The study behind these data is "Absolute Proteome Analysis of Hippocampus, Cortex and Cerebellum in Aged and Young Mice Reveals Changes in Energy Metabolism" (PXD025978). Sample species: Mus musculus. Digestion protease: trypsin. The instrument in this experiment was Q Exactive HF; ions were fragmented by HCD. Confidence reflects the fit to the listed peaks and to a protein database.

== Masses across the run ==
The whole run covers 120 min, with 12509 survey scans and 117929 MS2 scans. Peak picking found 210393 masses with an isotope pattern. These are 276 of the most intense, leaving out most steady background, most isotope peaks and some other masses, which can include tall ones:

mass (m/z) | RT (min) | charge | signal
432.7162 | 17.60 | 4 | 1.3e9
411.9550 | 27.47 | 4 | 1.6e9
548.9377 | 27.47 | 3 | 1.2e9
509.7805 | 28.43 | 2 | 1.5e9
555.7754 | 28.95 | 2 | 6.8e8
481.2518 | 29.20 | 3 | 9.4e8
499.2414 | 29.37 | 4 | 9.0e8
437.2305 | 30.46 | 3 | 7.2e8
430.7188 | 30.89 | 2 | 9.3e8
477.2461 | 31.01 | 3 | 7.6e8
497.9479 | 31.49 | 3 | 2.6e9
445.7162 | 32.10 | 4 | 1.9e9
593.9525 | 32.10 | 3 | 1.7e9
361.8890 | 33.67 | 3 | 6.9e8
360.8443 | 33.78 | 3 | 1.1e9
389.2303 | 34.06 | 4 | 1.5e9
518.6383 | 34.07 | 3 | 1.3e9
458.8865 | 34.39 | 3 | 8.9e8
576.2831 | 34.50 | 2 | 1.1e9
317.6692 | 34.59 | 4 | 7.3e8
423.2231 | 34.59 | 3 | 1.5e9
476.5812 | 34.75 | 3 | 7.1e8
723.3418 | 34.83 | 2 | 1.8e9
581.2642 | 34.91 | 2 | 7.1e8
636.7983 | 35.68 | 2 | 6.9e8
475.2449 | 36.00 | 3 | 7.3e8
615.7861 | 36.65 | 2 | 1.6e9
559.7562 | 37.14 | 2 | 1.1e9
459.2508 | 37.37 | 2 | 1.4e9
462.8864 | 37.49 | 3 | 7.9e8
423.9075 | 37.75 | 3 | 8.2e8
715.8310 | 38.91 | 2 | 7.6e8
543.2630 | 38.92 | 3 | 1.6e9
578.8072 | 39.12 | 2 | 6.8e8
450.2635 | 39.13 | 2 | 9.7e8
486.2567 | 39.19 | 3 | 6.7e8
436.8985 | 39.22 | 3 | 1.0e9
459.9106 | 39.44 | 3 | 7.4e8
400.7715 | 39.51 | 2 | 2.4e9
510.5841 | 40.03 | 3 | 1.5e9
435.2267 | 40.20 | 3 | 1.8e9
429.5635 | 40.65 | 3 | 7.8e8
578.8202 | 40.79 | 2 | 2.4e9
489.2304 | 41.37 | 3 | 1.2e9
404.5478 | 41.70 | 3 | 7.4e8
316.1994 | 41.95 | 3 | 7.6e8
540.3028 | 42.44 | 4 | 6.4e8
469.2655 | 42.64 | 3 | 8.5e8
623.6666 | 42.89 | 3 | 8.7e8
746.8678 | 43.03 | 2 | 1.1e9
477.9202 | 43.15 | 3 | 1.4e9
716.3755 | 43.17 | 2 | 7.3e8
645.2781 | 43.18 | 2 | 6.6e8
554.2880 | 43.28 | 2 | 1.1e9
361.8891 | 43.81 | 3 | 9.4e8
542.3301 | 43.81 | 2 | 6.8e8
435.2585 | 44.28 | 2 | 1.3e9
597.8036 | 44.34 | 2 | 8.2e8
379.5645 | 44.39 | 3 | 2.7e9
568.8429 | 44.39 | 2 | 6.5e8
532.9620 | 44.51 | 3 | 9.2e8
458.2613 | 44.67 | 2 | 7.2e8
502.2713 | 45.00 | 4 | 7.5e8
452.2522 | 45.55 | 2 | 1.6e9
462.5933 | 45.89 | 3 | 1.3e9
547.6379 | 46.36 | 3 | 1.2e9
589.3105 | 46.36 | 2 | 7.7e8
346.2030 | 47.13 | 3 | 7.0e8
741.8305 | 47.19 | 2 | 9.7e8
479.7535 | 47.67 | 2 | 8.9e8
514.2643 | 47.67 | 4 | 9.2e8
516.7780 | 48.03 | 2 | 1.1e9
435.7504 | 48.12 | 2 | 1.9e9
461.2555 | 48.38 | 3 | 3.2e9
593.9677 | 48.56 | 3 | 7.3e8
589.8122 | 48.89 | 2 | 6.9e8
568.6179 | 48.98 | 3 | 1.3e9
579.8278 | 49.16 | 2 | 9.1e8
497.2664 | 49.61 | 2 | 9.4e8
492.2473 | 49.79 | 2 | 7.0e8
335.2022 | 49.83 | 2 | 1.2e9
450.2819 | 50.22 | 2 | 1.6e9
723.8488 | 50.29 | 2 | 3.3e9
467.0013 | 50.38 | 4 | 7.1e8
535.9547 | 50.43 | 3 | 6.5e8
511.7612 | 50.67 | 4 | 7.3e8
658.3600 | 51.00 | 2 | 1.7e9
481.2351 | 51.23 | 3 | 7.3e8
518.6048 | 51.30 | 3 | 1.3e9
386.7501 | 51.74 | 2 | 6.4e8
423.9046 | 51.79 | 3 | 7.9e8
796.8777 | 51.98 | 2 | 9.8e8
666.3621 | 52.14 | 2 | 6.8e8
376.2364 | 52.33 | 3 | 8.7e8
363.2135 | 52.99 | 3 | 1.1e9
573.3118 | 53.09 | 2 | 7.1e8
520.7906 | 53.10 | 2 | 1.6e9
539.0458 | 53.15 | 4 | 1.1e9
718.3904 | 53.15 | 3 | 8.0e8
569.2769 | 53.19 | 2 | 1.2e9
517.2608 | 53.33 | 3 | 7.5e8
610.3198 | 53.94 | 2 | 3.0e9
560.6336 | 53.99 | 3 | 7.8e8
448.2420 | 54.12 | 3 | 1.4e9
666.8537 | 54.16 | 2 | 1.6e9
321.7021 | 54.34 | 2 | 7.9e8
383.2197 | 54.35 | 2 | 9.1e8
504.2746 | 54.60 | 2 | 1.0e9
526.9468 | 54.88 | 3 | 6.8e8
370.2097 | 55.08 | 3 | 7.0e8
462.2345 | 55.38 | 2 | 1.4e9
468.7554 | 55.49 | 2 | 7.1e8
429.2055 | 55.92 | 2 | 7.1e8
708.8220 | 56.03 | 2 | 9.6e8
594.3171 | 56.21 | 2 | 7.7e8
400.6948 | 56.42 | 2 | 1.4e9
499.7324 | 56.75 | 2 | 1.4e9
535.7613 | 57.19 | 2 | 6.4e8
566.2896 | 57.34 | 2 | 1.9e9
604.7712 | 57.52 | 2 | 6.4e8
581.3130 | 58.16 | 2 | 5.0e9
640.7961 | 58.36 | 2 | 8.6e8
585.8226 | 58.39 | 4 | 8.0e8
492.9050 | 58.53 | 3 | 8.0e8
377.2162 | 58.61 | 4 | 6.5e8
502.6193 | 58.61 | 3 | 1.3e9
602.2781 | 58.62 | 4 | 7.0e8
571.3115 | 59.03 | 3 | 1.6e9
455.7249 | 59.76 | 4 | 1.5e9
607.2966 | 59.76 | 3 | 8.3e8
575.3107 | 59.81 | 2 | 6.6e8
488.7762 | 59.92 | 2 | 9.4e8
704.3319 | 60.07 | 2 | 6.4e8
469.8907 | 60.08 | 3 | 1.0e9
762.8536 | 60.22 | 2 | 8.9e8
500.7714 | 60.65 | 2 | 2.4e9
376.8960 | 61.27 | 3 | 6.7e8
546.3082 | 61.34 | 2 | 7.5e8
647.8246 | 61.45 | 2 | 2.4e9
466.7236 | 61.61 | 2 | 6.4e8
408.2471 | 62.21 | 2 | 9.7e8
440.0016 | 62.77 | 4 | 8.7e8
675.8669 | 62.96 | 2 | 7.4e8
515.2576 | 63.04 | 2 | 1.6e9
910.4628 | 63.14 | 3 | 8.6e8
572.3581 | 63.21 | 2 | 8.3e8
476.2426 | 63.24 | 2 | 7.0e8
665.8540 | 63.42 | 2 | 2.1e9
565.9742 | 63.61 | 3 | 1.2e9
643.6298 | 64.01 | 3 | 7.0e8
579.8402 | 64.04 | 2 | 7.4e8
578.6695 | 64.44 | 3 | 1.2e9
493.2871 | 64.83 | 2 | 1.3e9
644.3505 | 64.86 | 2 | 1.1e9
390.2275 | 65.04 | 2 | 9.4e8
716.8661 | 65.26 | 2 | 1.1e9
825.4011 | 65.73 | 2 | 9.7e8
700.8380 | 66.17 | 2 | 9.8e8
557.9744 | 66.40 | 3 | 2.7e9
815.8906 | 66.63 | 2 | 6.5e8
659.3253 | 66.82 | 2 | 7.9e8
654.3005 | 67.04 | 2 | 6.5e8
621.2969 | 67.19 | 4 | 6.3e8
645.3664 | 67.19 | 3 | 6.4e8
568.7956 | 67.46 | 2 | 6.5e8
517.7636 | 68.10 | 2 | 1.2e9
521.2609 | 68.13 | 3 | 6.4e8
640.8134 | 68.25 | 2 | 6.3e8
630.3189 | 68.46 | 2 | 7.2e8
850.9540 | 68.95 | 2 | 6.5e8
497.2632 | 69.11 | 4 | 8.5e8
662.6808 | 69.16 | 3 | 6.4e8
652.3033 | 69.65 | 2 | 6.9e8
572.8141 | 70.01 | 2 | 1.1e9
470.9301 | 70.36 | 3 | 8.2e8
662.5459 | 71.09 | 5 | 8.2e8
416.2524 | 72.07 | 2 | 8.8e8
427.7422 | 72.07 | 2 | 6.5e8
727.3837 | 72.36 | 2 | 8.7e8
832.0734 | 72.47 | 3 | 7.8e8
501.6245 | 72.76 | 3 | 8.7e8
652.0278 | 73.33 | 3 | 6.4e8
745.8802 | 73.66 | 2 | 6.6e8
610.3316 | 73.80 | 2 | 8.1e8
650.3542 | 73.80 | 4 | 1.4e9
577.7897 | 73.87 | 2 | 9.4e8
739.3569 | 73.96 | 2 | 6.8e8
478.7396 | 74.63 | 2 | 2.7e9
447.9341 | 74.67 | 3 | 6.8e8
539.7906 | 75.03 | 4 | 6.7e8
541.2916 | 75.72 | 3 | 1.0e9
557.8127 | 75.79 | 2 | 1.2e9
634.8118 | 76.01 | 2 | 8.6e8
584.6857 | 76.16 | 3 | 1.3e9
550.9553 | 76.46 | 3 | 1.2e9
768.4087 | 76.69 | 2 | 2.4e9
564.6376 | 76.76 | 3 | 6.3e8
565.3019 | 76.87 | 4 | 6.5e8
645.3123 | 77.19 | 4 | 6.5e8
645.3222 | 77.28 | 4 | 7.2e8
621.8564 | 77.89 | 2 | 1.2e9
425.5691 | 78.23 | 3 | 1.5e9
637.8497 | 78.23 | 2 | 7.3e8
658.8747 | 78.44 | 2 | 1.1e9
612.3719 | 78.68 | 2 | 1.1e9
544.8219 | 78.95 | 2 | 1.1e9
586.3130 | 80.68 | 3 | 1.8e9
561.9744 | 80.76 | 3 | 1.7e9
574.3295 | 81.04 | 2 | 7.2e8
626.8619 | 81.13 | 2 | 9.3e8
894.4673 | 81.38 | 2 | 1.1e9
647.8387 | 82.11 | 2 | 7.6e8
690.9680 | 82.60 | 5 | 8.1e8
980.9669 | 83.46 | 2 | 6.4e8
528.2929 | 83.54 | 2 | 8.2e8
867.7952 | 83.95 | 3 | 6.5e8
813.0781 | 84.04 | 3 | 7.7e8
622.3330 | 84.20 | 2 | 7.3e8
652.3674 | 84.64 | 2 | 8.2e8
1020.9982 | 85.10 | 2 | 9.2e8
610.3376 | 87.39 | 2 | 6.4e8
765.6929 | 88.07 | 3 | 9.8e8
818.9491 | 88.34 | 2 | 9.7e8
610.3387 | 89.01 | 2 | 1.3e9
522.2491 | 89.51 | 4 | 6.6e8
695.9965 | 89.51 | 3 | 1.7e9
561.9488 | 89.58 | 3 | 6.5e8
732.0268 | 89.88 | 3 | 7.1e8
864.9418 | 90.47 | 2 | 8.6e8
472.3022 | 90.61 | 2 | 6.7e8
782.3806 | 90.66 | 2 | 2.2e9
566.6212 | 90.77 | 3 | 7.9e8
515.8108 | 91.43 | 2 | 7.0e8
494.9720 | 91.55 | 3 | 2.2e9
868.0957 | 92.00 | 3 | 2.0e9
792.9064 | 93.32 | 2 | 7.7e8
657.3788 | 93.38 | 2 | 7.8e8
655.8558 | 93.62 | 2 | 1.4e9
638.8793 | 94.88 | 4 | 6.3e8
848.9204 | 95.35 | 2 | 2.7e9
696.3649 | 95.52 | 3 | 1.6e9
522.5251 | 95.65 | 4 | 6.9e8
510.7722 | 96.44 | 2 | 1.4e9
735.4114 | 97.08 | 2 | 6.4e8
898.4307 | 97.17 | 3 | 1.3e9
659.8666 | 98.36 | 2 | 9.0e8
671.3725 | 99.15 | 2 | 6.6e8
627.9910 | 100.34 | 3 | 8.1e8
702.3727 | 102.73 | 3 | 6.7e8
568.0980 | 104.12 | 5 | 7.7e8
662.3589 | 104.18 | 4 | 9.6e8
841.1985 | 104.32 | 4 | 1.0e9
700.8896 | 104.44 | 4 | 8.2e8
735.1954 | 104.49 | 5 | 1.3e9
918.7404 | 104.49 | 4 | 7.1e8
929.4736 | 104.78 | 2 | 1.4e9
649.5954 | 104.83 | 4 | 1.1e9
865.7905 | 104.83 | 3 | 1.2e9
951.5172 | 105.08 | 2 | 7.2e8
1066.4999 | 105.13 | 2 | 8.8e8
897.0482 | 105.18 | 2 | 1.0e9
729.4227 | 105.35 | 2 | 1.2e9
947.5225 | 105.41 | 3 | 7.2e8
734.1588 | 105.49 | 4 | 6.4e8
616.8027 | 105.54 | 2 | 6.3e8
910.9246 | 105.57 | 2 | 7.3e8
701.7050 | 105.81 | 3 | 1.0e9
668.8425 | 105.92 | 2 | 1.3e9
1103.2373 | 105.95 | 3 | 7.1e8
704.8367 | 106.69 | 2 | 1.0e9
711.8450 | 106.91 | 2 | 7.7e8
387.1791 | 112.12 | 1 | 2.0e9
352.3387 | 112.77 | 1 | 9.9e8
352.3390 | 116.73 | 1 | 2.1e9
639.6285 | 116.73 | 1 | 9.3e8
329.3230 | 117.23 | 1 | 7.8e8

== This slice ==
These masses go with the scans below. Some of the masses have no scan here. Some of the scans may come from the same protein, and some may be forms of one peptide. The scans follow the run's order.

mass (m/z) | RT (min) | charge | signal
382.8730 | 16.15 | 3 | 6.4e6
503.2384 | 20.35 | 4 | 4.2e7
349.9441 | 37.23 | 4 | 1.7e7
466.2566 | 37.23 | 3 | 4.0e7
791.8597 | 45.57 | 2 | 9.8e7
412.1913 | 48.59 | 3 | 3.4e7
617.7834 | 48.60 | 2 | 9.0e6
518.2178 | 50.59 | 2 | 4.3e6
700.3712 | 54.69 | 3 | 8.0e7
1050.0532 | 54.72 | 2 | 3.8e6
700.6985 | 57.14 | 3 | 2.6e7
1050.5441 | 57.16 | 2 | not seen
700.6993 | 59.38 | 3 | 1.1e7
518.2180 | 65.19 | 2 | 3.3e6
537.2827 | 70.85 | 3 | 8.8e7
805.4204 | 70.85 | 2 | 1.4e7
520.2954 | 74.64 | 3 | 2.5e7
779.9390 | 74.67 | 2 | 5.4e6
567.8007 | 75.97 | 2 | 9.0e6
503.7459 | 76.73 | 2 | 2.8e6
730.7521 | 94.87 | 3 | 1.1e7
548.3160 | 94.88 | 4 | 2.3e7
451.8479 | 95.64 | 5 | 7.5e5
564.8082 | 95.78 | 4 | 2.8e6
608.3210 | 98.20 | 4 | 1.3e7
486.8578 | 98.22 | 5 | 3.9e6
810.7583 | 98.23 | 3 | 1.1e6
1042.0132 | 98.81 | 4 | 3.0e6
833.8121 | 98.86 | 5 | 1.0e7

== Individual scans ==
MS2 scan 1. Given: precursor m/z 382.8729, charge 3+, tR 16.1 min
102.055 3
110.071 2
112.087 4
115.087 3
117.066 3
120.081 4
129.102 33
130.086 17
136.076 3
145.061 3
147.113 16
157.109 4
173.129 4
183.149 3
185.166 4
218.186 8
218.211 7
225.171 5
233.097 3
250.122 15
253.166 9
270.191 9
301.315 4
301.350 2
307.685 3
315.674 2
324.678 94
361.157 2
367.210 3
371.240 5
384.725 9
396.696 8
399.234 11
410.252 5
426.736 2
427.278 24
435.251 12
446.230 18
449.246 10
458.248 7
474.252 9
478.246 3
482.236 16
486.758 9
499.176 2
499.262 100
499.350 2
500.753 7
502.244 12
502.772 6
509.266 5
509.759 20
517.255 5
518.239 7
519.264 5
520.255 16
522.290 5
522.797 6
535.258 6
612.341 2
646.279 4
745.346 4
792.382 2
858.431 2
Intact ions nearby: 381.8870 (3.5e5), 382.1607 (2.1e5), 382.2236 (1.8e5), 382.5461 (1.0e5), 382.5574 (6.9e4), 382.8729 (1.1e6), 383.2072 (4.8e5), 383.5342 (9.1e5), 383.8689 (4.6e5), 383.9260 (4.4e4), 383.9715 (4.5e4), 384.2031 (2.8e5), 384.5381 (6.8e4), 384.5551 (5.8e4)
Likeliest peptide: RINDIRECK
P(correct): 0.99
Other possibilities: none
From: Nck-associated protein 1 (Nckap1, P28660)
Assigned peaks:
102.055  imm E
112.087  imm R-17
129.102  y1-18
130.086  y1-17
147.113  y1
233.097  y2-17
250.122  y2
253.166  b2-17
270.191  b2
315.674  y5-18^2
324.678  y5^2
361.157  y3-18
367.210  b3-17
384.725  b6^2
399.234  int IRE
449.246  b7^2
482.236  b4-17
499.262  b4
500.753  b8^2
502.244  int IREC
517.255  y4-18
518.239  y4-17
535.258  y4
612.341  b5

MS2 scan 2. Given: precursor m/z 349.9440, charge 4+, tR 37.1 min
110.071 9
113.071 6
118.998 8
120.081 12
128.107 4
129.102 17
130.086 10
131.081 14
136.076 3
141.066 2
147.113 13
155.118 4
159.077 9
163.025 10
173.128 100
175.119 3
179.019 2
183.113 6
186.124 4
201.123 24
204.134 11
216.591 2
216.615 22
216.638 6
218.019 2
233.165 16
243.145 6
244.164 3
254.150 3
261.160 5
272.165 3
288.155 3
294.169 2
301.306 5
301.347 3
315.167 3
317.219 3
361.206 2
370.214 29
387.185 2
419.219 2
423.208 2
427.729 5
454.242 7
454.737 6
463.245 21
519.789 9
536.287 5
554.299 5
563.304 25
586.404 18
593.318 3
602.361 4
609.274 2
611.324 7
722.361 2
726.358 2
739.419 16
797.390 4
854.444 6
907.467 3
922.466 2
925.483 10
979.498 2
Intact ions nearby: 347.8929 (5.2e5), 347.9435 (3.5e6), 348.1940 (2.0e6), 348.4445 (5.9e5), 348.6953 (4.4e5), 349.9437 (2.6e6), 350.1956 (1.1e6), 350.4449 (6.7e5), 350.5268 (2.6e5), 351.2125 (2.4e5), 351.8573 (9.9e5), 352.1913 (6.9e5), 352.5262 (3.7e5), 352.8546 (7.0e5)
Likeliest peptide: ASLSLADHRELGK
P(correct): 0.99
Other possibilities: none
From: Nck-associated protein 1 (Nckap1, P28660)
Assigned peaks:
110.071  imm H
129.102  y1-18
130.086  y1-17
131.081  a2
141.066  b2-18
147.113  y1
159.077  b2
173.128  int SL-28
183.113  int SL-18
186.124  y2-18
201.123  int SL
204.134  y2
244.164  a3
254.150  b3-18
288.155  int SLS
294.169  int HR
317.219  y3
361.206  y6-18^2
370.214  y6^2
387.185  int SLAD
419.219  y7-17^2
423.208  int HRE
427.729  y7^2
454.242  y8-18^2
454.737  y8-17^2
463.245  y8^2
519.789  y9^2
554.299  y10-18^2
563.304  y10^2
602.361  y5
739.419  y6
854.444  y7
907.467  y8-18
925.483  y8

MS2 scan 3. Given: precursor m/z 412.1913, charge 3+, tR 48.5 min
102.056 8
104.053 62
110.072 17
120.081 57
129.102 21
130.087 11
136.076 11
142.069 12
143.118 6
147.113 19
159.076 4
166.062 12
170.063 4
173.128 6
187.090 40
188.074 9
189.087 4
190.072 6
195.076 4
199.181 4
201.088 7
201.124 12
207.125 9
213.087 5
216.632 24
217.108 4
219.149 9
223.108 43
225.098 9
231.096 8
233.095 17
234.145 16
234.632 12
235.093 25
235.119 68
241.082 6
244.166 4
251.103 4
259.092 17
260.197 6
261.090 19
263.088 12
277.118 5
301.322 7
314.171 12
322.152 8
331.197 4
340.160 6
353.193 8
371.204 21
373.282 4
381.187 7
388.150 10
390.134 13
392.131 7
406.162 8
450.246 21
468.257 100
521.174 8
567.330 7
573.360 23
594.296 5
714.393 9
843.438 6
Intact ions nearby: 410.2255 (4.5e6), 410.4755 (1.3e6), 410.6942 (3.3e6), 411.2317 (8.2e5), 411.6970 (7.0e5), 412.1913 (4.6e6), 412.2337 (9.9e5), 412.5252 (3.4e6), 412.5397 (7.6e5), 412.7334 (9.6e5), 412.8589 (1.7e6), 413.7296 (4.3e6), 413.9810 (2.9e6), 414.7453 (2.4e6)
Likeliest peptide: MMEEFVPHSK
P(correct): 0.99
Other possibilities: none
From: Nck-associated protein 1 (Nckap1, P28660)
Assigned peaks:
102.056  imm E
104.053  imm M
110.072  imm H
120.081  imm F
129.102  y1-18
130.087  y1-17
147.113  y1
207.125  int PH-28
225.098  int HS
231.096  int EE-28
233.095  int ME-28
234.145  y2
234.632  y4^2
235.093  a2
235.119  int PH
241.082  int EE-18
259.092  int EE
261.090  int ME
263.088  b2
277.118  int EF
322.152  int PHS
353.193  y3-18
371.204  y3
388.150  int EEF-18
390.134  int MEE
392.131  b3
406.162  int EEF
450.246  y4-18
468.257  y4
521.174  b4
567.330  y5
714.393  y6
843.438  y7

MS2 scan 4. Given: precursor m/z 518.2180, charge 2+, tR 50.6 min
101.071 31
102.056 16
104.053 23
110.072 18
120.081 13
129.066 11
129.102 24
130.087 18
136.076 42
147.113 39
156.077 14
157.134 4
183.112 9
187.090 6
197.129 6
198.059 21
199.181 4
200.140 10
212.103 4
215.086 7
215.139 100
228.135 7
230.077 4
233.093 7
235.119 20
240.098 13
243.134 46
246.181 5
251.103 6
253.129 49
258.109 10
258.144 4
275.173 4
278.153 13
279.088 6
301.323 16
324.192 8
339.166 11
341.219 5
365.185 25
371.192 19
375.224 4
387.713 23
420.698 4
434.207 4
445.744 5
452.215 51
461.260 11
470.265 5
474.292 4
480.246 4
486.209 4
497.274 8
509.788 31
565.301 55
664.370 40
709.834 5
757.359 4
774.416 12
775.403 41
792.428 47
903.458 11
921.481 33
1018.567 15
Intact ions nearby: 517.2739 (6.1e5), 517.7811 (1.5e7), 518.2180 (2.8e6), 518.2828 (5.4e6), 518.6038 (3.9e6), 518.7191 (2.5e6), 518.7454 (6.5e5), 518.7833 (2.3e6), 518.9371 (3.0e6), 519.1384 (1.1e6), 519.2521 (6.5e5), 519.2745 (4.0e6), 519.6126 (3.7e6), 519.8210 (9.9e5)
Likeliest peptide: no confident match

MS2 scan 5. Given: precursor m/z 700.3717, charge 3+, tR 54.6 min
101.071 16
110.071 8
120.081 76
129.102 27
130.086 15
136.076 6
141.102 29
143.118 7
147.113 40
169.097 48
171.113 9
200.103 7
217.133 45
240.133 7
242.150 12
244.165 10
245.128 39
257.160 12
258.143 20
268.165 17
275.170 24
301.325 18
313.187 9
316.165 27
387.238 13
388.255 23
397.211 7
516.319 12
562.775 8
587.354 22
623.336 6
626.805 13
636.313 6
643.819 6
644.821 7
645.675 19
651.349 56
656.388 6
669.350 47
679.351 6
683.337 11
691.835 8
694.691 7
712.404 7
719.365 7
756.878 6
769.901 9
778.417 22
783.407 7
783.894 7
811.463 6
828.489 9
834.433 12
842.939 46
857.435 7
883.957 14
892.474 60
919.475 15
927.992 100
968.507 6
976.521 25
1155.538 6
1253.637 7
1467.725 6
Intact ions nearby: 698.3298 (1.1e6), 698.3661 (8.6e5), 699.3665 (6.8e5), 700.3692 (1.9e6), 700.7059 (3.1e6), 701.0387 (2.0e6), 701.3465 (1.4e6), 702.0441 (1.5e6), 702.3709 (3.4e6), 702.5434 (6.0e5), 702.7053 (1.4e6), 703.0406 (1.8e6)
Likeliest peptide: FPAVETRNNNQQLAQLQK
P(correct): 0.99
Other possibilities: none
From: Nck-associated protein 1 (Nckap1, P28660)
Assigned peaks:
101.071  imm Q
120.081  imm F
129.102  y1-18
130.086  y1-17
141.102  int PA-28
143.118  int AV-28
147.113  y1
169.097  int PA
171.113  int AV
200.103  int AQ
217.133  a2
242.150  int QL
245.128  b2
257.160  y2-18
258.143  y2-17
268.165  int PAV
275.170  y2
313.187  int QLA
316.165  b3
388.255  y3
397.211  int PAVE
516.319  y4
587.354  y5
636.313  b11^2
651.349  y17^3
694.691  p-17^3
756.878  b13^2
769.901  y13-17^2
778.417  y13^2
783.407  b7-18
811.463  y7-17
828.489  y7
834.433  y14-17^2
842.939  y14^2
883.957  y15-17^2
892.474  y15^2
919.475  y16-17^2
927.992  y16^2
976.521  y17^2

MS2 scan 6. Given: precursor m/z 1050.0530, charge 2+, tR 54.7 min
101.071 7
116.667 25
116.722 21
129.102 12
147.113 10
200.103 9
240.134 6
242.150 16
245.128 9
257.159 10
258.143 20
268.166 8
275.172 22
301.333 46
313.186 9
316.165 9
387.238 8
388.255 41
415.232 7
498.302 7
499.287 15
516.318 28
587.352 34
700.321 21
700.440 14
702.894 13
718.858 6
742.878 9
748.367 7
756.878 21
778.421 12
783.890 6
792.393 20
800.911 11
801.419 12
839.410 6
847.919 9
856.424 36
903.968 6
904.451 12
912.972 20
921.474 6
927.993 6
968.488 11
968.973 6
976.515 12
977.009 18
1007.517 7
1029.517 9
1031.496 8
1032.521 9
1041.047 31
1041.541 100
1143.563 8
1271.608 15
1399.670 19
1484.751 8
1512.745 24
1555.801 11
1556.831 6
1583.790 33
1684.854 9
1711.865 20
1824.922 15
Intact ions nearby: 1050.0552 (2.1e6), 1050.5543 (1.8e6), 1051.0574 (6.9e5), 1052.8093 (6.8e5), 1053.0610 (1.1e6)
The same neutral mass as scan 5, in a different charge state and at about the same time. Recurring here: scan 5's y1, y2, y3, y4, y5, y13^2, y16^2 and y17^2.
Likeliest peptide: FPAVETRNNNQQLAQLQK
P(correct): 0.99
Other possibilities: none
From: Nck-associated protein 1 (Nckap1, P28660)
Assigned peaks:
101.071  imm Q
129.102  y1-18
147.113  y1
200.103  int AQ
242.150  int QL
245.128  b2
257.159  y2-18
258.143  y2-17
268.166  int PAV
275.172  y2
313.186  int QLA
316.165  b3
387.238  a4
388.255  y3
415.232  b4
498.302  y4-18
499.287  y4-17
516.318  y4
587.352  y5
700.440  y6
748.367  b13-17^2
756.878  b13^2
778.421  y13^2
783.890  b14-17^2
792.393  b14^2
801.419  b7
847.919  b15-17^2
856.424  b15^2
903.968  b16-18^2
904.451  b16-17^2
912.972  b16^2
927.993  y16^2
968.488  b17-17^2
976.515  y17^2
977.009  b17^2
1029.517  b9
1041.047  p-18^2
1041.541  p-17^2
1143.563  b10
1271.608  b11
1399.670  b12
1484.751  a13
1512.745  b13
1555.801  y13
1583.790  b14
1684.854  y14
1711.865  b15
1824.922  b16

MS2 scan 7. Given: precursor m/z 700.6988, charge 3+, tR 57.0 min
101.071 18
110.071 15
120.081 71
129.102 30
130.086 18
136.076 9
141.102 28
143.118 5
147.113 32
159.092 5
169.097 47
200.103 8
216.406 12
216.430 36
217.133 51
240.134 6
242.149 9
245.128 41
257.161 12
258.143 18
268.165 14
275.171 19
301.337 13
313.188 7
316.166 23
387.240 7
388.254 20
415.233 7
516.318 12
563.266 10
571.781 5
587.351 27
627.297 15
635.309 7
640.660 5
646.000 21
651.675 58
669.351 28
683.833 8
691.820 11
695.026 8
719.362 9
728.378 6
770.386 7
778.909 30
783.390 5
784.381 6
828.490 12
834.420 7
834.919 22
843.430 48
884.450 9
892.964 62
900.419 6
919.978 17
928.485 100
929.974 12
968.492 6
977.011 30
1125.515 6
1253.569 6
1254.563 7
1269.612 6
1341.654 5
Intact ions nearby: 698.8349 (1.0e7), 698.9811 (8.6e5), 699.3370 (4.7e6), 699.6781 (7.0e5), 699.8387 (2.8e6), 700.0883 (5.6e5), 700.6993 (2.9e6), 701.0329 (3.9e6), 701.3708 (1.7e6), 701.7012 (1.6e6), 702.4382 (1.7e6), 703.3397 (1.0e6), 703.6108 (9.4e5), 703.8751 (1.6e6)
Likeliest peptide: FPAVETRNNN(deam)QQLAQLQK
P(correct): 0.40
Other possibilities: FPAVETRNN(deam)NQQLAQLQK (confidence 0.30); FPAVETRN(deam)NNQQLAQLQK (confidence 0.25)
From: Nck-associated protein 1 (Nckap1, P28660)
Assigned peaks, assuming the first:
101.071  imm Q
120.081  imm F
129.102  y1-18
130.086  y1-17
141.102  int PA-28
147.113  y1
169.097  int PA
200.103  int AQ
217.133  a2
242.149  int QL
245.128  b2
257.161  y2-18
258.143  y2-17
268.165  int PAV
275.171  y2
313.188  int QLA
316.166  b3
387.240  a4
388.254  y3
415.233  b4
516.318  y4
587.351  y5
651.675  y17^3
691.820  b12-18^2
695.026  p-17^3
778.909  y13^2
784.381  b14-17^2
828.490  y7
834.420  y14-18^2
834.919  y14-17^2
843.430  y14^2
884.450  y15-17^2
892.964  y15^2
919.978  y16-17^2
928.485  y16^2
968.492  b17-18^2
977.011  y17^2

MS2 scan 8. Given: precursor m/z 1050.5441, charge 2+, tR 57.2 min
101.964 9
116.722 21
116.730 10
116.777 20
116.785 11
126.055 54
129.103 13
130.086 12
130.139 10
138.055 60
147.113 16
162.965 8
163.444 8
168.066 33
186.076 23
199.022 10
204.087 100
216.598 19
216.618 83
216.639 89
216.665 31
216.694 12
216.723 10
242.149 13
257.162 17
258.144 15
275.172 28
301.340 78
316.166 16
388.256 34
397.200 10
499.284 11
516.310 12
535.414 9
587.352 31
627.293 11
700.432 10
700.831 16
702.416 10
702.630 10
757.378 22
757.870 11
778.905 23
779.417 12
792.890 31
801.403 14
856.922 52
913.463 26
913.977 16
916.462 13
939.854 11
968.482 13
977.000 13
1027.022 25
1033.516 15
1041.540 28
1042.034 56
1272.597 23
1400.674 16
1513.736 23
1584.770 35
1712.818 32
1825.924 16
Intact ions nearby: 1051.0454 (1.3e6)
Against scan 5, the neutral mass is about 0.98 Da heavier. The peaks in common include scan 5's b3, y1, y2, y3, y4 and y5. Shifted by that mass, divided by the ion's charge: that scan's b13^2 to 757.378, y13^2 to 778.905, y17^2 to 977.000.
Likeliest peptide: FPAVETRN(deam)NNQQLAQLQK
P(correct): 0.85
Other possibilities: other (confidence 0.15)
From: Nck-associated protein 1 (Nckap1, P28660)
Assigned peaks:
129.103  y1-18
130.086  y1-17
147.113  y1
242.149  int QL
257.162  y2-18
258.144  y2-17
275.172  y2
316.166  b3
388.256  y3
499.284  y4-17
516.310  y4
587.352  y5
700.432  y6
700.831  b12^2
757.378  b13^2
778.905  y13^2
792.890  b14^2
856.922  b15^2
913.463  b16^2
916.462  b8
968.482  b17-18^2
977.000  y17^2
1041.540  p-18^2
1042.034  p-17^2
1272.597  b11
1400.674  b12
1513.736  b13
1584.770  b14
1712.818  b15
1825.924  b16

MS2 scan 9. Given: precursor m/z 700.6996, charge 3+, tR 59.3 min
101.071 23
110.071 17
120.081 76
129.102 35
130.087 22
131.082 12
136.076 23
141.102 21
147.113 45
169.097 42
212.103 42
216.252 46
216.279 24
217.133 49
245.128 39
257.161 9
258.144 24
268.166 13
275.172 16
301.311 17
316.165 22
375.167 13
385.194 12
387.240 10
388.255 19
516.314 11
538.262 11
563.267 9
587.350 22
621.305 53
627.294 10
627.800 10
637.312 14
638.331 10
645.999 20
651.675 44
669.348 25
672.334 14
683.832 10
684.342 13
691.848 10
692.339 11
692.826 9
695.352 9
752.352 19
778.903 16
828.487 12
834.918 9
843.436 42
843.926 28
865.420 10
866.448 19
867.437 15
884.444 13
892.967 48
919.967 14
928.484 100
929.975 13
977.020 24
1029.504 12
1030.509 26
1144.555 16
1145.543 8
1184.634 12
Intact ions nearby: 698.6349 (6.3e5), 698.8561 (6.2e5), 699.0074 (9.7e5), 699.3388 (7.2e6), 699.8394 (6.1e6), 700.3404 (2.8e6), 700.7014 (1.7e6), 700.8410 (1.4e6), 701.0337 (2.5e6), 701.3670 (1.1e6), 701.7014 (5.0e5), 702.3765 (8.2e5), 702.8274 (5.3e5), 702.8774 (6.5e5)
Likeliest peptide: FPAVETRNNN(deam)QQLAQLQK
P(correct): 0.40
Other possibilities: FPAVETRN(deam)NNQQLAQLQK (confidence 0.30); FPAVETRNN(deam)NQQLAQLQK (confidence 0.25)
From: Nck-associated protein 1 (Nckap1, P28660)
Assigned peaks, assuming the first:
101.071  imm Q
120.081  imm F
129.102  y1-18
130.087  y1-17
141.102  int PA-28
147.113  y1
169.097  int PA
217.133  a2
245.128  b2
257.161  y2-18
258.144  y2-17
268.166  int PAV
275.172  y2
316.165  b3
385.194  int RNN
388.255  y3
516.314  y4
587.350  y5
627.800  b11-18^2
651.675  y17^3
778.903  y13^2
828.487  y7
834.918  y14-17^2
843.436  y14^2
884.444  y15-17^2
892.967  y15^2
919.967  y16-17^2
928.484  y16^2
977.020  y17^2
1029.504  b9

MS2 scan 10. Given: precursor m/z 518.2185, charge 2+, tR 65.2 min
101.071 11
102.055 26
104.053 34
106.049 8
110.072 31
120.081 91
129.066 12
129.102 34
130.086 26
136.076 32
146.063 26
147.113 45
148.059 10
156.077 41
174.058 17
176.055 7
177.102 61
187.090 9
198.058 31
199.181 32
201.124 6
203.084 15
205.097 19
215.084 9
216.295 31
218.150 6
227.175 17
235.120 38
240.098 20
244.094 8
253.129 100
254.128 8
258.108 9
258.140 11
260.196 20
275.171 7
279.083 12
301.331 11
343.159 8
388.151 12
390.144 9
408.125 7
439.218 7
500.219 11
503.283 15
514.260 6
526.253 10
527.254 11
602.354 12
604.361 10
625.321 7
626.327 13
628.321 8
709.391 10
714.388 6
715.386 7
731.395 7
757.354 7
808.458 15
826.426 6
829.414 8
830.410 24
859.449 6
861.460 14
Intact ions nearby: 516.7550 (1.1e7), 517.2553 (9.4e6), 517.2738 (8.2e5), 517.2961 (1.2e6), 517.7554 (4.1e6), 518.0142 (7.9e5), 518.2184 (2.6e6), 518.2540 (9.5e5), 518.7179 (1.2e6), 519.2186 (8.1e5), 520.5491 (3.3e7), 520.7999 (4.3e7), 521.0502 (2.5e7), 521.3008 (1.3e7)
Likeliest peptide: M(ox)MEEFVPH
P(correct): 0.70
Other possibilities: MM(ox)EEFVPH (confidence 0.25)
From: Nck-associated protein 1 (Nckap1, P28660)
Assigned peaks, assuming the first:
102.055  imm E
104.053  imm M
110.072  imm H
120.081  imm F
156.077  y1
215.084  b2-64
235.120  y2-18
253.129  y2
279.083  b2
408.125  b3
757.354  y6

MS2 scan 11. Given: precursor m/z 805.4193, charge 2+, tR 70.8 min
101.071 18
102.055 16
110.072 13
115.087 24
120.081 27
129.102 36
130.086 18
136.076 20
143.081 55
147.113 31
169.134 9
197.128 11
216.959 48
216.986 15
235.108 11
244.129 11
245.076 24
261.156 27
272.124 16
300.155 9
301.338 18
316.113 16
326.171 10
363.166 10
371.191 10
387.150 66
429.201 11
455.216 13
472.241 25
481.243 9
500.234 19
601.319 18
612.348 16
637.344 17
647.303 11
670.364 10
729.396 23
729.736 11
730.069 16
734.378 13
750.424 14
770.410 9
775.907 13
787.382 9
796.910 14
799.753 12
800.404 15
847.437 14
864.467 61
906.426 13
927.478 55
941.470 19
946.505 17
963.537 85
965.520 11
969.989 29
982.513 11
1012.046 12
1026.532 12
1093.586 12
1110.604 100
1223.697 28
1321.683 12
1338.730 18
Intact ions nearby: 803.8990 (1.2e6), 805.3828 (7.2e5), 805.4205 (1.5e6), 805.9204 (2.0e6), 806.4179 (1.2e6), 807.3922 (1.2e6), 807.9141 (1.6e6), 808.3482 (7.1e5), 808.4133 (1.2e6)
Likeliest peptide: AAEDLFVNIRGYNK
P(correct): 0.99
Other possibilities: none
From: Nck-associated protein 1 (Nckap1, P28660)
Assigned peaks:
102.055  imm E
115.087  a2
120.081  imm F
129.102  y1-18
130.086  y1-17
136.076  imm Y
143.081  b2
147.113  y1
244.129  a3
245.076  int ED
261.156  y2
272.124  b3
316.113  int AED
387.150  b4
429.201  int AEDL
472.241  a5
481.243  y4
500.234  b5
612.348  y10^2
637.344  y5
647.303  b6
734.378  y12^2
750.424  y6
796.910  p-17^2
847.437  y7-17
864.467  y7
946.505  y8-17
963.537  y8
1093.586  y9-17
1110.604  y9
1223.697  y10
1321.683  y11-17

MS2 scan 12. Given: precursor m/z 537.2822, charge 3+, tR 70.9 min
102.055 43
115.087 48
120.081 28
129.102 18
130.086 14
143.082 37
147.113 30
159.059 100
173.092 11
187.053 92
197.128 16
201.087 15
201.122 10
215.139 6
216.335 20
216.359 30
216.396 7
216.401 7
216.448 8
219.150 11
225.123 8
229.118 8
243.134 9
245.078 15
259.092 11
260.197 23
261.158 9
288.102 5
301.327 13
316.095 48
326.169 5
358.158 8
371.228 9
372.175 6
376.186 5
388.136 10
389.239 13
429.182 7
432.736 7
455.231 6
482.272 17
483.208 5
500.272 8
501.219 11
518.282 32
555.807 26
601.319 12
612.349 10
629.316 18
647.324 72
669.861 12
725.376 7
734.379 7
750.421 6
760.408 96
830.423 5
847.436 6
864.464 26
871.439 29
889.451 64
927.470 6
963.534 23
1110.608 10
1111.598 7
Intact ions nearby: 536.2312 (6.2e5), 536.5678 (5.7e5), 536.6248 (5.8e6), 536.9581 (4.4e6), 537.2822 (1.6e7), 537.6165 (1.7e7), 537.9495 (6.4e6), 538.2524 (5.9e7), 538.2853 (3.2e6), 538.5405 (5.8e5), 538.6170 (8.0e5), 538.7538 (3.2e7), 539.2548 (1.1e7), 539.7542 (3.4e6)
Same neutral mass as scan 11, at another charge and at about the same time. Recurring here: scan 11's y1, y2, y6, y7, y8, y9, y10^2 and y12^2.
Likeliest peptide: AAEDLFVNIRGYNK
P(correct): 0.99
Other possibilities: none
From: Nck-associated protein 1 (Nckap1, P28660)
Assigned peaks:
102.055  imm E
115.087  a2
120.081  imm F
129.102  y1-18
130.086  y1-17
143.082  b2
147.113  y1
261.158  y2
358.158  int EDL
376.186  int DLF
432.736  y7^2
482.272  y8^2
555.807  y9^2
612.349  y10^2
669.861  y11^2
725.376  y12-18^2
734.379  y12^2
750.421  y6
847.436  y7-17
864.464  y7
963.534  y8
1110.608  y9
1111.598  b10-18

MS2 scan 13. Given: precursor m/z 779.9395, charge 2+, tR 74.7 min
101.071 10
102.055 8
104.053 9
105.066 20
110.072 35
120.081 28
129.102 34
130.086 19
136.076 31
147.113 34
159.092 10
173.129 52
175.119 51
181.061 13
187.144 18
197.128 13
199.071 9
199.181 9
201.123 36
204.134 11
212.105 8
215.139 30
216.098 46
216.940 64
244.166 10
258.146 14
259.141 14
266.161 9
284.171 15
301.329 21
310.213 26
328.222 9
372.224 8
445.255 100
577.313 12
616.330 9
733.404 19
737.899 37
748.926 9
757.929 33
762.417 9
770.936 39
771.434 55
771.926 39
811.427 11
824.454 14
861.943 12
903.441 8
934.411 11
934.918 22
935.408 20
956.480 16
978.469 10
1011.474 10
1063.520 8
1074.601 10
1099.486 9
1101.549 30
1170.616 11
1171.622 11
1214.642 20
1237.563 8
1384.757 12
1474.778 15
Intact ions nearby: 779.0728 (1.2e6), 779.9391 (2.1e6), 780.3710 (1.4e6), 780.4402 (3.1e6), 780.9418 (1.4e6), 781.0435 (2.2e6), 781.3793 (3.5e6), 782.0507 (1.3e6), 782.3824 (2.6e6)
Likeliest peptide: LTILNDRGVGMLTR
P(correct): 0.99
Other possibilities: none
From: Nck-associated protein 1 (Nckap1, P28660)
Assigned peaks:
104.053  imm M
175.119  y1
187.144  a2
197.128  b2-18
215.139  b2
259.141  y2-17
310.213  b3-18
328.222  b3
372.224  y3-17
445.255  y8^2
577.313  y5
616.330  y11^2
733.404  y7
770.936  p-18^2
771.434  p-17^2
1101.549  y10-17
1214.642  y11-17
1384.757  b13

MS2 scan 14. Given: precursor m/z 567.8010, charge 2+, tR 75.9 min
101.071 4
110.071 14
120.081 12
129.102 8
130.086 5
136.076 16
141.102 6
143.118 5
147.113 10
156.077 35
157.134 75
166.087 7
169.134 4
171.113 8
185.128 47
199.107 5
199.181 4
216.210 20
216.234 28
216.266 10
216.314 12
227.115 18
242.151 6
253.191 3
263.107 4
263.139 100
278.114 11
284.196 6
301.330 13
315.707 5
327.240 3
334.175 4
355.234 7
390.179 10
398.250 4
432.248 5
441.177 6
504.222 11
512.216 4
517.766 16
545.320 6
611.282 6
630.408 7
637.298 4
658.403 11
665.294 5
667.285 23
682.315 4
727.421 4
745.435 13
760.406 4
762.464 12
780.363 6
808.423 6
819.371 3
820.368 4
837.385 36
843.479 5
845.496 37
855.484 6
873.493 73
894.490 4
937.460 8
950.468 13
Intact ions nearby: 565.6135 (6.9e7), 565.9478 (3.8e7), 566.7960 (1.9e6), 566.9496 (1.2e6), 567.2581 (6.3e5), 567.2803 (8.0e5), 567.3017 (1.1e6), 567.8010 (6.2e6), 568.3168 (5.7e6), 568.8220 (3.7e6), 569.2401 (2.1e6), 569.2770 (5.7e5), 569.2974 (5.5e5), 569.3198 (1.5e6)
Likeliest peptide: AIIGLYNYAH
P(correct): 0.99
Other possibilities: none
From: Nck-associated protein 1 (Nckap1, P28660)
Assigned peaks:
110.071  imm H
136.076  imm Y
156.077  y1
157.134  a2
185.128  b2
227.115  y2
284.196  int IIG
327.240  a4
334.175  int GLY
355.234  b4
390.179  y3
441.177  int YNY
504.222  y4
512.216  int YNYA
667.285  y5
727.421  b7-18
745.435  b7
780.363  y6
820.368  y7-17
837.385  y7
950.468  y8

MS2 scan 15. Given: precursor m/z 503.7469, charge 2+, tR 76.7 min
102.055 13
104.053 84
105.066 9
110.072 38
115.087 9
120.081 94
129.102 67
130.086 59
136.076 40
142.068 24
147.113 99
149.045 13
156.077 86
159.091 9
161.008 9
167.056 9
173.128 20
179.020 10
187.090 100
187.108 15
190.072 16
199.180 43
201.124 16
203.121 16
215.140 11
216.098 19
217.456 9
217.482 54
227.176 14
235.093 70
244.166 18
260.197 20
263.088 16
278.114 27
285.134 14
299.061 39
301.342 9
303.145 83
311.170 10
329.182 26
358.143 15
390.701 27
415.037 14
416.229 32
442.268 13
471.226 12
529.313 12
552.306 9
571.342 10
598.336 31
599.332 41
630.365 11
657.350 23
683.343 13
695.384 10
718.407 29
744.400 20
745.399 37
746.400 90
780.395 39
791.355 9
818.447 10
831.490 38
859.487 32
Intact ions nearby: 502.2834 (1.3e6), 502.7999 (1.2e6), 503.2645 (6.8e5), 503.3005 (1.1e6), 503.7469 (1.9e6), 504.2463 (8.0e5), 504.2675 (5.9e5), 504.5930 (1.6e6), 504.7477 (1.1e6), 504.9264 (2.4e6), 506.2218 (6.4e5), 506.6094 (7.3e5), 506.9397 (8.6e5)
Likeliest peptide: MMNTIIFH
P(correct): 0.99
Other possibilities: none
From: Nck-associated protein 1 (Nckap1, P28660)
Assigned peaks:
104.053  imm M
110.072  imm H
120.081  imm F
156.077  y1
235.093  a2
263.088  b2
285.134  y2-18
303.145  y2
311.170  int NTI-18
329.182  int NTI
416.229  y3
442.268  int NTII
529.313  y4
630.365  y5
744.400  y6

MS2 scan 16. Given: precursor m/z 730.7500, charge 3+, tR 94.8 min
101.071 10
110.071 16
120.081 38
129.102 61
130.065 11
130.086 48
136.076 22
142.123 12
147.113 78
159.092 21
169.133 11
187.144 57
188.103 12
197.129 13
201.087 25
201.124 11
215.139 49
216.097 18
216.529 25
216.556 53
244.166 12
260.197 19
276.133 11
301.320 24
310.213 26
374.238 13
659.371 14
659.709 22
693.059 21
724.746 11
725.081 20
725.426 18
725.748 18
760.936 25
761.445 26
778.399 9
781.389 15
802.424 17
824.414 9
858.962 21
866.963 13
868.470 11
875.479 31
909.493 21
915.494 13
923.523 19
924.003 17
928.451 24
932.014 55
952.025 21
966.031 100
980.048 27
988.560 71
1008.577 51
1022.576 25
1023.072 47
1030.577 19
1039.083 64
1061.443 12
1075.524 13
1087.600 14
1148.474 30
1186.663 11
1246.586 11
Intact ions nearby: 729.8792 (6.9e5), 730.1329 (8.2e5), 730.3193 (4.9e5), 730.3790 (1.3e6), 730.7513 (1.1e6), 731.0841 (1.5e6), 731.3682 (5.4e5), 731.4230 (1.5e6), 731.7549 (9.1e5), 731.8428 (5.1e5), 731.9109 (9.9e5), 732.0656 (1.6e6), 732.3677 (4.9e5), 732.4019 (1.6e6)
Compared with scan 13, the neutral mass is about 631.36 Da heavier. Shared peaks include that scan's b2. Shifted by that mass, divided by the ion's charge: scan 13's y8^2 to 760.936 (y13^2 here), y11^2 to 932.014 (y16^2 here).
Likeliest peptide: LTILNDRGVGMLTRLYNIK
P(correct): 0.90
Other possibilities: none
From: Nck-associated protein 1 (Nckap1, P28660)
Assigned peaks:
129.102  y1-18
130.086  y1-17
136.076  imm Y
147.113  y1
187.144  a2
197.129  b2-18
215.139  b2
260.197  y2
310.213  b3-18
374.238  y3
659.371  y17^3
659.709  y17^3+i
693.059  y18^3
724.746  p-18^3
725.081  p-17^3
760.936  y13^2
761.445  y13^2+i
866.963  y15-17^2
875.479  y15^2
932.014  y16^2
966.031  b17^2
980.048  y17-17^2
988.560  y17^2
1022.576  b18^2
1023.072  b18^2+i
1030.577  y18-17^2
1039.083  y18^2

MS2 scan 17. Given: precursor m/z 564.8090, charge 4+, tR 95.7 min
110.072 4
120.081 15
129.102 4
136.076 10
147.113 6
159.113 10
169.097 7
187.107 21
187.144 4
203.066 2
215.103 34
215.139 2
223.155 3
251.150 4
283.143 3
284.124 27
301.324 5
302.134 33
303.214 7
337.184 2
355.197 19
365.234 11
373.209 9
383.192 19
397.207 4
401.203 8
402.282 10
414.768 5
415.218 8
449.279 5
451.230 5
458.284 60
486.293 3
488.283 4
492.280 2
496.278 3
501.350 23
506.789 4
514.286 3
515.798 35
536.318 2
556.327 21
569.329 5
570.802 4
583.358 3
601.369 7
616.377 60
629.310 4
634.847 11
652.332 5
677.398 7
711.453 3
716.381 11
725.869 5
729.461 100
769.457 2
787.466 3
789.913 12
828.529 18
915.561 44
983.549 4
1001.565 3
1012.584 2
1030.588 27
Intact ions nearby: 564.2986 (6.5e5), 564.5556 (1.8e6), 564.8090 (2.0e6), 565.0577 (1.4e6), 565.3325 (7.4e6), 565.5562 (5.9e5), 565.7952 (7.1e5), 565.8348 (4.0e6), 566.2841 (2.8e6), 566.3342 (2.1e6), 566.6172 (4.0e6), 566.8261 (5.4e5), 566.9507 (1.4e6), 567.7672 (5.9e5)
Likeliest peptide: HIAELIFYMEELRAHVRK at M+1
P(correct): 0.90
Other possibilities: none
From: Nck-associated protein 1 (Nckap1, P28660)
Assigned peaks:
110.072  imm H
120.081  imm F
129.102  y1-18
136.076  imm Y
147.113  y1
223.155  a2
251.150  b2
303.214  y2
402.282  y3
451.230  b4
569.329  y9^2
634.847  y10^2
677.398  b6
716.381  y11^2
789.913  y12^2

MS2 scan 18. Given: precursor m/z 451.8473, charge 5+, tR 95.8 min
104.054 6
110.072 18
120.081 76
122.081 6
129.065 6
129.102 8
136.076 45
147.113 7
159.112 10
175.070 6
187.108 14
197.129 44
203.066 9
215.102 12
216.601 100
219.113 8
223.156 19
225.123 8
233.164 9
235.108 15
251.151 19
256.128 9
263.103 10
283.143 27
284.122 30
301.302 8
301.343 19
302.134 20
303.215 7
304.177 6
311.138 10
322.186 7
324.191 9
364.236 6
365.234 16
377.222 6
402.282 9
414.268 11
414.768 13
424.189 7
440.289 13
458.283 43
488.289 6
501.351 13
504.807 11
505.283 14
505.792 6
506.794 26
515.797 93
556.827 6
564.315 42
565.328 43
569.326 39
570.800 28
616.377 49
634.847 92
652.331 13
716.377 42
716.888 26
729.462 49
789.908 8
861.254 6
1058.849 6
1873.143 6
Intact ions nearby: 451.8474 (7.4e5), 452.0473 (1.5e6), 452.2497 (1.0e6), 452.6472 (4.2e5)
Likeliest peptide: HIAELIFYMEELRAHVRK
P(correct): 0.99
Other possibilities: none
From: Nck-associated protein 1 (Nckap1, P28660)
Assigned peaks:
104.054  imm M
110.072  imm H
120.081  imm F
129.102  y1-18
136.076  imm Y
147.113  y1
223.156  a2
251.151  b2
303.215  y2
304.177  b3-18
322.186  b3
402.282  y3
440.289  y7^2
504.807  y8^2
564.315  b5
569.326  y9^2
634.847  y10^2
716.377  y11^2
789.908  y12^2

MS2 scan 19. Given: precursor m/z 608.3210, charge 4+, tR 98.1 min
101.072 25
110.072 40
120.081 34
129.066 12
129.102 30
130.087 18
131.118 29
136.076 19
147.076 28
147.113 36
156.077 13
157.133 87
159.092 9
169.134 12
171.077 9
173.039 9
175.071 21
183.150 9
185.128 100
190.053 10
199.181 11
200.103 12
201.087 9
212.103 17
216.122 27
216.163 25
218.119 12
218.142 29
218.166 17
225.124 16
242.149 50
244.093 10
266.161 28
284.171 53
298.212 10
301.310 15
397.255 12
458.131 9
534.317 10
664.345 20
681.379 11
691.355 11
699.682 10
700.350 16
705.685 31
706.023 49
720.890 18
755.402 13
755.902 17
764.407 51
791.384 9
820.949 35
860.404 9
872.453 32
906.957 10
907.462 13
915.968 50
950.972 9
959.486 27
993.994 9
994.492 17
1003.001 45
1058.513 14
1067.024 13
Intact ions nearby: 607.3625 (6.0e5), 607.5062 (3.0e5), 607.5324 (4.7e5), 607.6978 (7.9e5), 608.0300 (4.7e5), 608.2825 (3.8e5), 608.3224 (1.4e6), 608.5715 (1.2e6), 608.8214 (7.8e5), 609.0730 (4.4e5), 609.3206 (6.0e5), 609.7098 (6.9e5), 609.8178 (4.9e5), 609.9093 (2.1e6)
Likeliest peptide: LALQSSSCLSLFRDEVFHIHK
P(correct): 0.99
Other possibilities: none
From: Nck-associated protein 1 (Nckap1, P28660)
Assigned peaks:
101.072  imm Q
110.072  imm H
120.081  imm F
129.102  y1-18
130.087  y1-17
147.076  int SS-28
147.113  y1
157.133  a2
175.071  int SS
185.128  b2
242.149  int LQ
266.161  y2-18
284.171  y2
298.212  b3
397.255  y3
534.317  y4
664.345  y10^2
681.379  y5
720.890  y11^2
755.402  y12-18^2
755.902  y12-18^2+i
764.407  y12^2
820.949  y13^2
872.453  y14^2
906.957  y15-18^2
907.462  y15-17^2
915.968  y15^2
950.972  y16-17^2
959.486  y16^2
993.994  y17-18^2
994.492  y17-17^2
1003.001  y17^2
1058.513  y18-17^2
1067.024  y18^2

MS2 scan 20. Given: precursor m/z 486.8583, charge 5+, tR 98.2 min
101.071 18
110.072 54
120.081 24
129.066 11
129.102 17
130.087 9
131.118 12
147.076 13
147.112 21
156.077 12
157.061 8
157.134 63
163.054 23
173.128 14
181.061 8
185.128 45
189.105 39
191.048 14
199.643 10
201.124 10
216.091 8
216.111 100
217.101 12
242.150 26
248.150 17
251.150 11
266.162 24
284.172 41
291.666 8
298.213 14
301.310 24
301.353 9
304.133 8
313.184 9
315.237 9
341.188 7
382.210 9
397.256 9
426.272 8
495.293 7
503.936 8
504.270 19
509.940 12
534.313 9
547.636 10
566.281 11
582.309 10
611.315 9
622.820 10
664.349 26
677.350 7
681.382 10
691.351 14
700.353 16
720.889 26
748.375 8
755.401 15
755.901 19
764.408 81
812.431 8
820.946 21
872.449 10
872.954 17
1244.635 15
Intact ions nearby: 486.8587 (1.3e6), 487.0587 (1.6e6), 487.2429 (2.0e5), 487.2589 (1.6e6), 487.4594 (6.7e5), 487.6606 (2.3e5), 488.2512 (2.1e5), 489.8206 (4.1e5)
The same neutral mass as scan 19, at another charge and at about the same time. Recurring here: that scan's y3, y4, y5, y10^2, y11^2, y12^2, y13^2 and y14^2.
Likeliest peptide: LALQSSSCLSLFRDEVFHIHK
P(correct): 0.99
Other possibilities: none
From: Nck-associated protein 1 (Nckap1, P28660)
Assigned peaks:
101.071  imm Q
110.072  imm H
120.081  imm F
129.102  y1-18
130.087  y1-17
147.112  y1
157.134  a2
163.054  int SC-28
173.128  int LS-28
185.128  b2
189.105  int CL-28
191.048  int SC
201.124  int LS
217.101  int CL
242.150  int LQ
251.150  int HI
266.162  y2-18
284.172  y2
298.213  b3
304.133  int SCL
313.184  int ALQ
397.256  y3
426.272  b4
495.293  b5-18
509.940  y12^3
534.313  y4
547.636  y13^3
582.309  y9-17^2
664.349  y10^2
681.382  y5
720.889  y11^2
755.401  y12-18^2
755.901  y12-17^2
764.408  y12^2
812.431  y13-17^2
820.946  y13^2
872.449  y14^2
872.954  y14^2+i

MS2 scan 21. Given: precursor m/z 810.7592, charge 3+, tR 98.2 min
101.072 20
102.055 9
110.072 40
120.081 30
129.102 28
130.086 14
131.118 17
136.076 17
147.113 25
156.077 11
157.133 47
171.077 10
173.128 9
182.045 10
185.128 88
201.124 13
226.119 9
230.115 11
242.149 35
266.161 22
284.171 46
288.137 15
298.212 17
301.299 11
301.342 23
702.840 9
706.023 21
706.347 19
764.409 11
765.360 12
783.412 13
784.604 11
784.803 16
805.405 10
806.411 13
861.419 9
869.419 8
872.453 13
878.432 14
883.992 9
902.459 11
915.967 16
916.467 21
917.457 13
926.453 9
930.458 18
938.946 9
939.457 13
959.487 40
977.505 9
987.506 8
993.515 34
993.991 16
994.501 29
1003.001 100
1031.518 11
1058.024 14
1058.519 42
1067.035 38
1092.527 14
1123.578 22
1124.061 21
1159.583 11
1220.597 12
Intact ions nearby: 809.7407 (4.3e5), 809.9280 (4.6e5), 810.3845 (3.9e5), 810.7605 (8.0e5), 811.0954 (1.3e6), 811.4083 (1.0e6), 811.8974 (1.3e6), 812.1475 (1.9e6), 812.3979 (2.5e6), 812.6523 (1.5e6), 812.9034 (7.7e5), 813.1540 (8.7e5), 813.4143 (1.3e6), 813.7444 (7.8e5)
Same neutral mass as scan 20, in a different charge state and at about the same time. Shared peaks include that scan's b2, b3, y1, y2, y12^2 and y14^2.
Likeliest peptide: LALQSSSCLSLFRDEVFHIHK
P(correct): 0.90
Other possibilities: none
From: Nck-associated protein 1 (Nckap1, P28660)
Assigned peaks:
101.072  imm Q
102.055  imm E
110.072  imm H
120.081  imm F
129.102  y1-18
130.086  y1-17
147.113  y1
157.133  a2
173.128  int LS-28
185.128  b2
201.124  int LS
242.149  int LQ
266.161  y2-18
284.171  y2
298.212  b3
764.409  y12^2
872.453  y14^2
915.967  y15^2
916.467  y15^2+i
959.487  y16^2
993.991  y17-18^2
994.501  y17-18^2+i
1003.001  y17^2
1058.024  y18-18^2
1058.519  y18-17^2
1067.035  y18^2
1123.578  y19^2

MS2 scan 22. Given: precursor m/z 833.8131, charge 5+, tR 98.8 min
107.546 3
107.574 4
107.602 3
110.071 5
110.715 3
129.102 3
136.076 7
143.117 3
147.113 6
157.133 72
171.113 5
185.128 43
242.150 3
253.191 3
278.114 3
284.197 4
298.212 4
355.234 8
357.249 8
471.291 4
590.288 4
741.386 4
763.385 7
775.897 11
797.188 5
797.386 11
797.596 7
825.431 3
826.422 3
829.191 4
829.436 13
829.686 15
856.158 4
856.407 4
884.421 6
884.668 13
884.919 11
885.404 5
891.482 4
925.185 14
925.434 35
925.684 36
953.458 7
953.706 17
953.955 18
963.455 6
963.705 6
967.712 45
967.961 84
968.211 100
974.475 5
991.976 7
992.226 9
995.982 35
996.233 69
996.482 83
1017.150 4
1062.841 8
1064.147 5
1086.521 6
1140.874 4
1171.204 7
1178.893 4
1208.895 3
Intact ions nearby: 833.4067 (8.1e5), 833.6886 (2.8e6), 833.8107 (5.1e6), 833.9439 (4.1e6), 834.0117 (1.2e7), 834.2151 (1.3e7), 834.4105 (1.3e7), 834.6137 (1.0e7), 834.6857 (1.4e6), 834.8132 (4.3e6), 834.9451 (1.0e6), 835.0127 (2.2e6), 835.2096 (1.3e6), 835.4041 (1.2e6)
Likeliest peptide: AIIGLYNYAHEMTHGASDREYPRLGQMIVDYENPLK
P(correct): 0.90
Other possibilities: none
From: Nck-associated protein 1 (Nckap1, P28660)
Assigned peaks:
110.071  imm H
129.102  y1-18
136.076  imm Y
147.113  y1
157.133  a2
185.128  b2
284.197  int IIG
298.212  b3
355.234  b4
357.249  y3
471.291  y4
829.436  y14-18^2
1017.150  y26^3
1062.841  y27^3
1086.521  y28^3
1140.874  y29^3
1178.893  y30^3

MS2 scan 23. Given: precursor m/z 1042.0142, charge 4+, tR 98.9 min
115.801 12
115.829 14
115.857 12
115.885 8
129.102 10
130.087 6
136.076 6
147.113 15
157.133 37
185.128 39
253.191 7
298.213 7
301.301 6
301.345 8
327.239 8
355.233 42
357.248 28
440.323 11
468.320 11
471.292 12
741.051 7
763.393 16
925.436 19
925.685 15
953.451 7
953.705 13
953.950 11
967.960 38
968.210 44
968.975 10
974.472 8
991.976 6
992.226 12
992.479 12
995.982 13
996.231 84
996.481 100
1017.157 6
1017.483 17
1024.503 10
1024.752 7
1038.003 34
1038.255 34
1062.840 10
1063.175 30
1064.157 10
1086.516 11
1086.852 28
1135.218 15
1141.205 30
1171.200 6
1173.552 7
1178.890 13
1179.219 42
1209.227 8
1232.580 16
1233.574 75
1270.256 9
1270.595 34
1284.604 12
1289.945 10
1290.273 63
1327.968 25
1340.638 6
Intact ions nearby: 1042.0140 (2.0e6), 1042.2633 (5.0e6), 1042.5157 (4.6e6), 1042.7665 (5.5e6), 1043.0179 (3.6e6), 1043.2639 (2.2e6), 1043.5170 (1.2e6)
Same neutral mass as scan 22, in a different charge state and at about the same time. The peaks in common include that scan's b4, y1, y3, y4, y26^3, y27^3, y28^3 and y30^3.
Likeliest peptide: AIIGLYNYAHEMTHGASDREYPRLGQMIVDYENPLK
P(correct): 0.90
Other possibilities: none
From: Nck-associated protein 1 (Nckap1, P28660)
Assigned peaks:
129.102  y1-18
130.087  y1-17
136.076  imm Y
147.113  y1
157.133  a2
185.128  b2
298.213  b3
327.239  a4
355.233  b4
357.248  y3
440.323  a5
468.320  b5
471.292  y4
741.051  y18^3
763.393  y6
995.982  y34^4
1017.157  y26^3
1017.483  y26^3+i
1024.503  y17-17^2
1062.840  y27^3
1063.175  y27^3+i
1086.516  y28^3
1086.852  y28^3+i
1178.890  y30^3
1179.219  y30^3+i
1270.256  b33^3
1270.595  b33^3+i
1289.945  y33^3

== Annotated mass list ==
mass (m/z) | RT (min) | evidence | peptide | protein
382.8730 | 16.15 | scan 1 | RINDIRECK | Nckap1
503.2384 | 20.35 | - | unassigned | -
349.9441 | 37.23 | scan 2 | ASLSLADHRELGK | Nckap1
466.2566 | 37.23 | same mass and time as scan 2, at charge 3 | ASLSLADHRELGK | Nckap1
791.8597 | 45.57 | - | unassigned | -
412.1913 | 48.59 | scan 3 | MMEEFVPHSK | Nckap1
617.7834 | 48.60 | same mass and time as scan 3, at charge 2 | MMEEFVPHSK | Nckap1
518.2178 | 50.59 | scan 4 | unassigned | -
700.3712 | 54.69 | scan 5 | FPAVETRNNNQQLAQLQK | Nckap1
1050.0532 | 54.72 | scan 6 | FPAVETRNNNQQLAQLQK | Nckap1
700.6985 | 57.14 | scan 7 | FPAVETRNNN(deam)QQLAQLQK (site uncertain) | Nckap1
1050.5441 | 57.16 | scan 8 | FPAVETRN(deam)NNQQLAQLQK | Nckap1
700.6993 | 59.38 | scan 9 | FPAVETRNNN(deam)QQLAQLQK (site uncertain) | Nckap1
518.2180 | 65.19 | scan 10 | M(ox)MEEFVPH (site uncertain) | Nckap1
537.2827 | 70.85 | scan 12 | AAEDLFVNIRGYNK | Nckap1
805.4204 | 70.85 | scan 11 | AAEDLFVNIRGYNK | Nckap1
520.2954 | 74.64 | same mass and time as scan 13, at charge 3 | LTILNDRGVGMLTR | Nckap1
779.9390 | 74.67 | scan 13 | LTILNDRGVGMLTR | Nckap1
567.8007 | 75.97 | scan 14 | AIIGLYNYAH | Nckap1
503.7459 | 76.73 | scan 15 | MMNTIIFH | Nckap1
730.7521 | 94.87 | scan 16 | LTILNDRGVGMLTRLYNIK | Nckap1
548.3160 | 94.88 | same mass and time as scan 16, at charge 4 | LTILNDRGVGMLTRLYNIK | Nckap1
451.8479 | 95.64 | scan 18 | HIAELIFYMEELRAHVRK | Nckap1
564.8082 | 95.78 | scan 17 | HIAELIFYMEELRAHVRK at M+1 | Nckap1
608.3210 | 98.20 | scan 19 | LALQSSSCLSLFRDEVFHIHK | Nckap1
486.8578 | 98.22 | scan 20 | LALQSSSCLSLFRDEVFHIHK | Nckap1
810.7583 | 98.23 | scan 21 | LALQSSSCLSLFRDEVFHIHK | Nckap1
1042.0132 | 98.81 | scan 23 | AIIGLYNYAHEMTHGASDREYPRLGQMIVDYENPLK | Nckap1
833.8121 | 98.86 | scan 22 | AIIGLYNYAHEMTHGASDREYPRLGQMIVDYENPLK | Nckap1

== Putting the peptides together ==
- Scans 1, 2, 3, 5, 6, 7, 8, 9, 10, 11, 12, 13, 14, 15, 16, 17, 18, 19, 20, 21, 22 and 23: 13 peptides of Nck-associated protein 1 (Nckap1, P28660). These scans cover residues 17-35, 64-81, 155-190, 192-201, 285-328, 404-421 and 502-522 of its 1128 residues.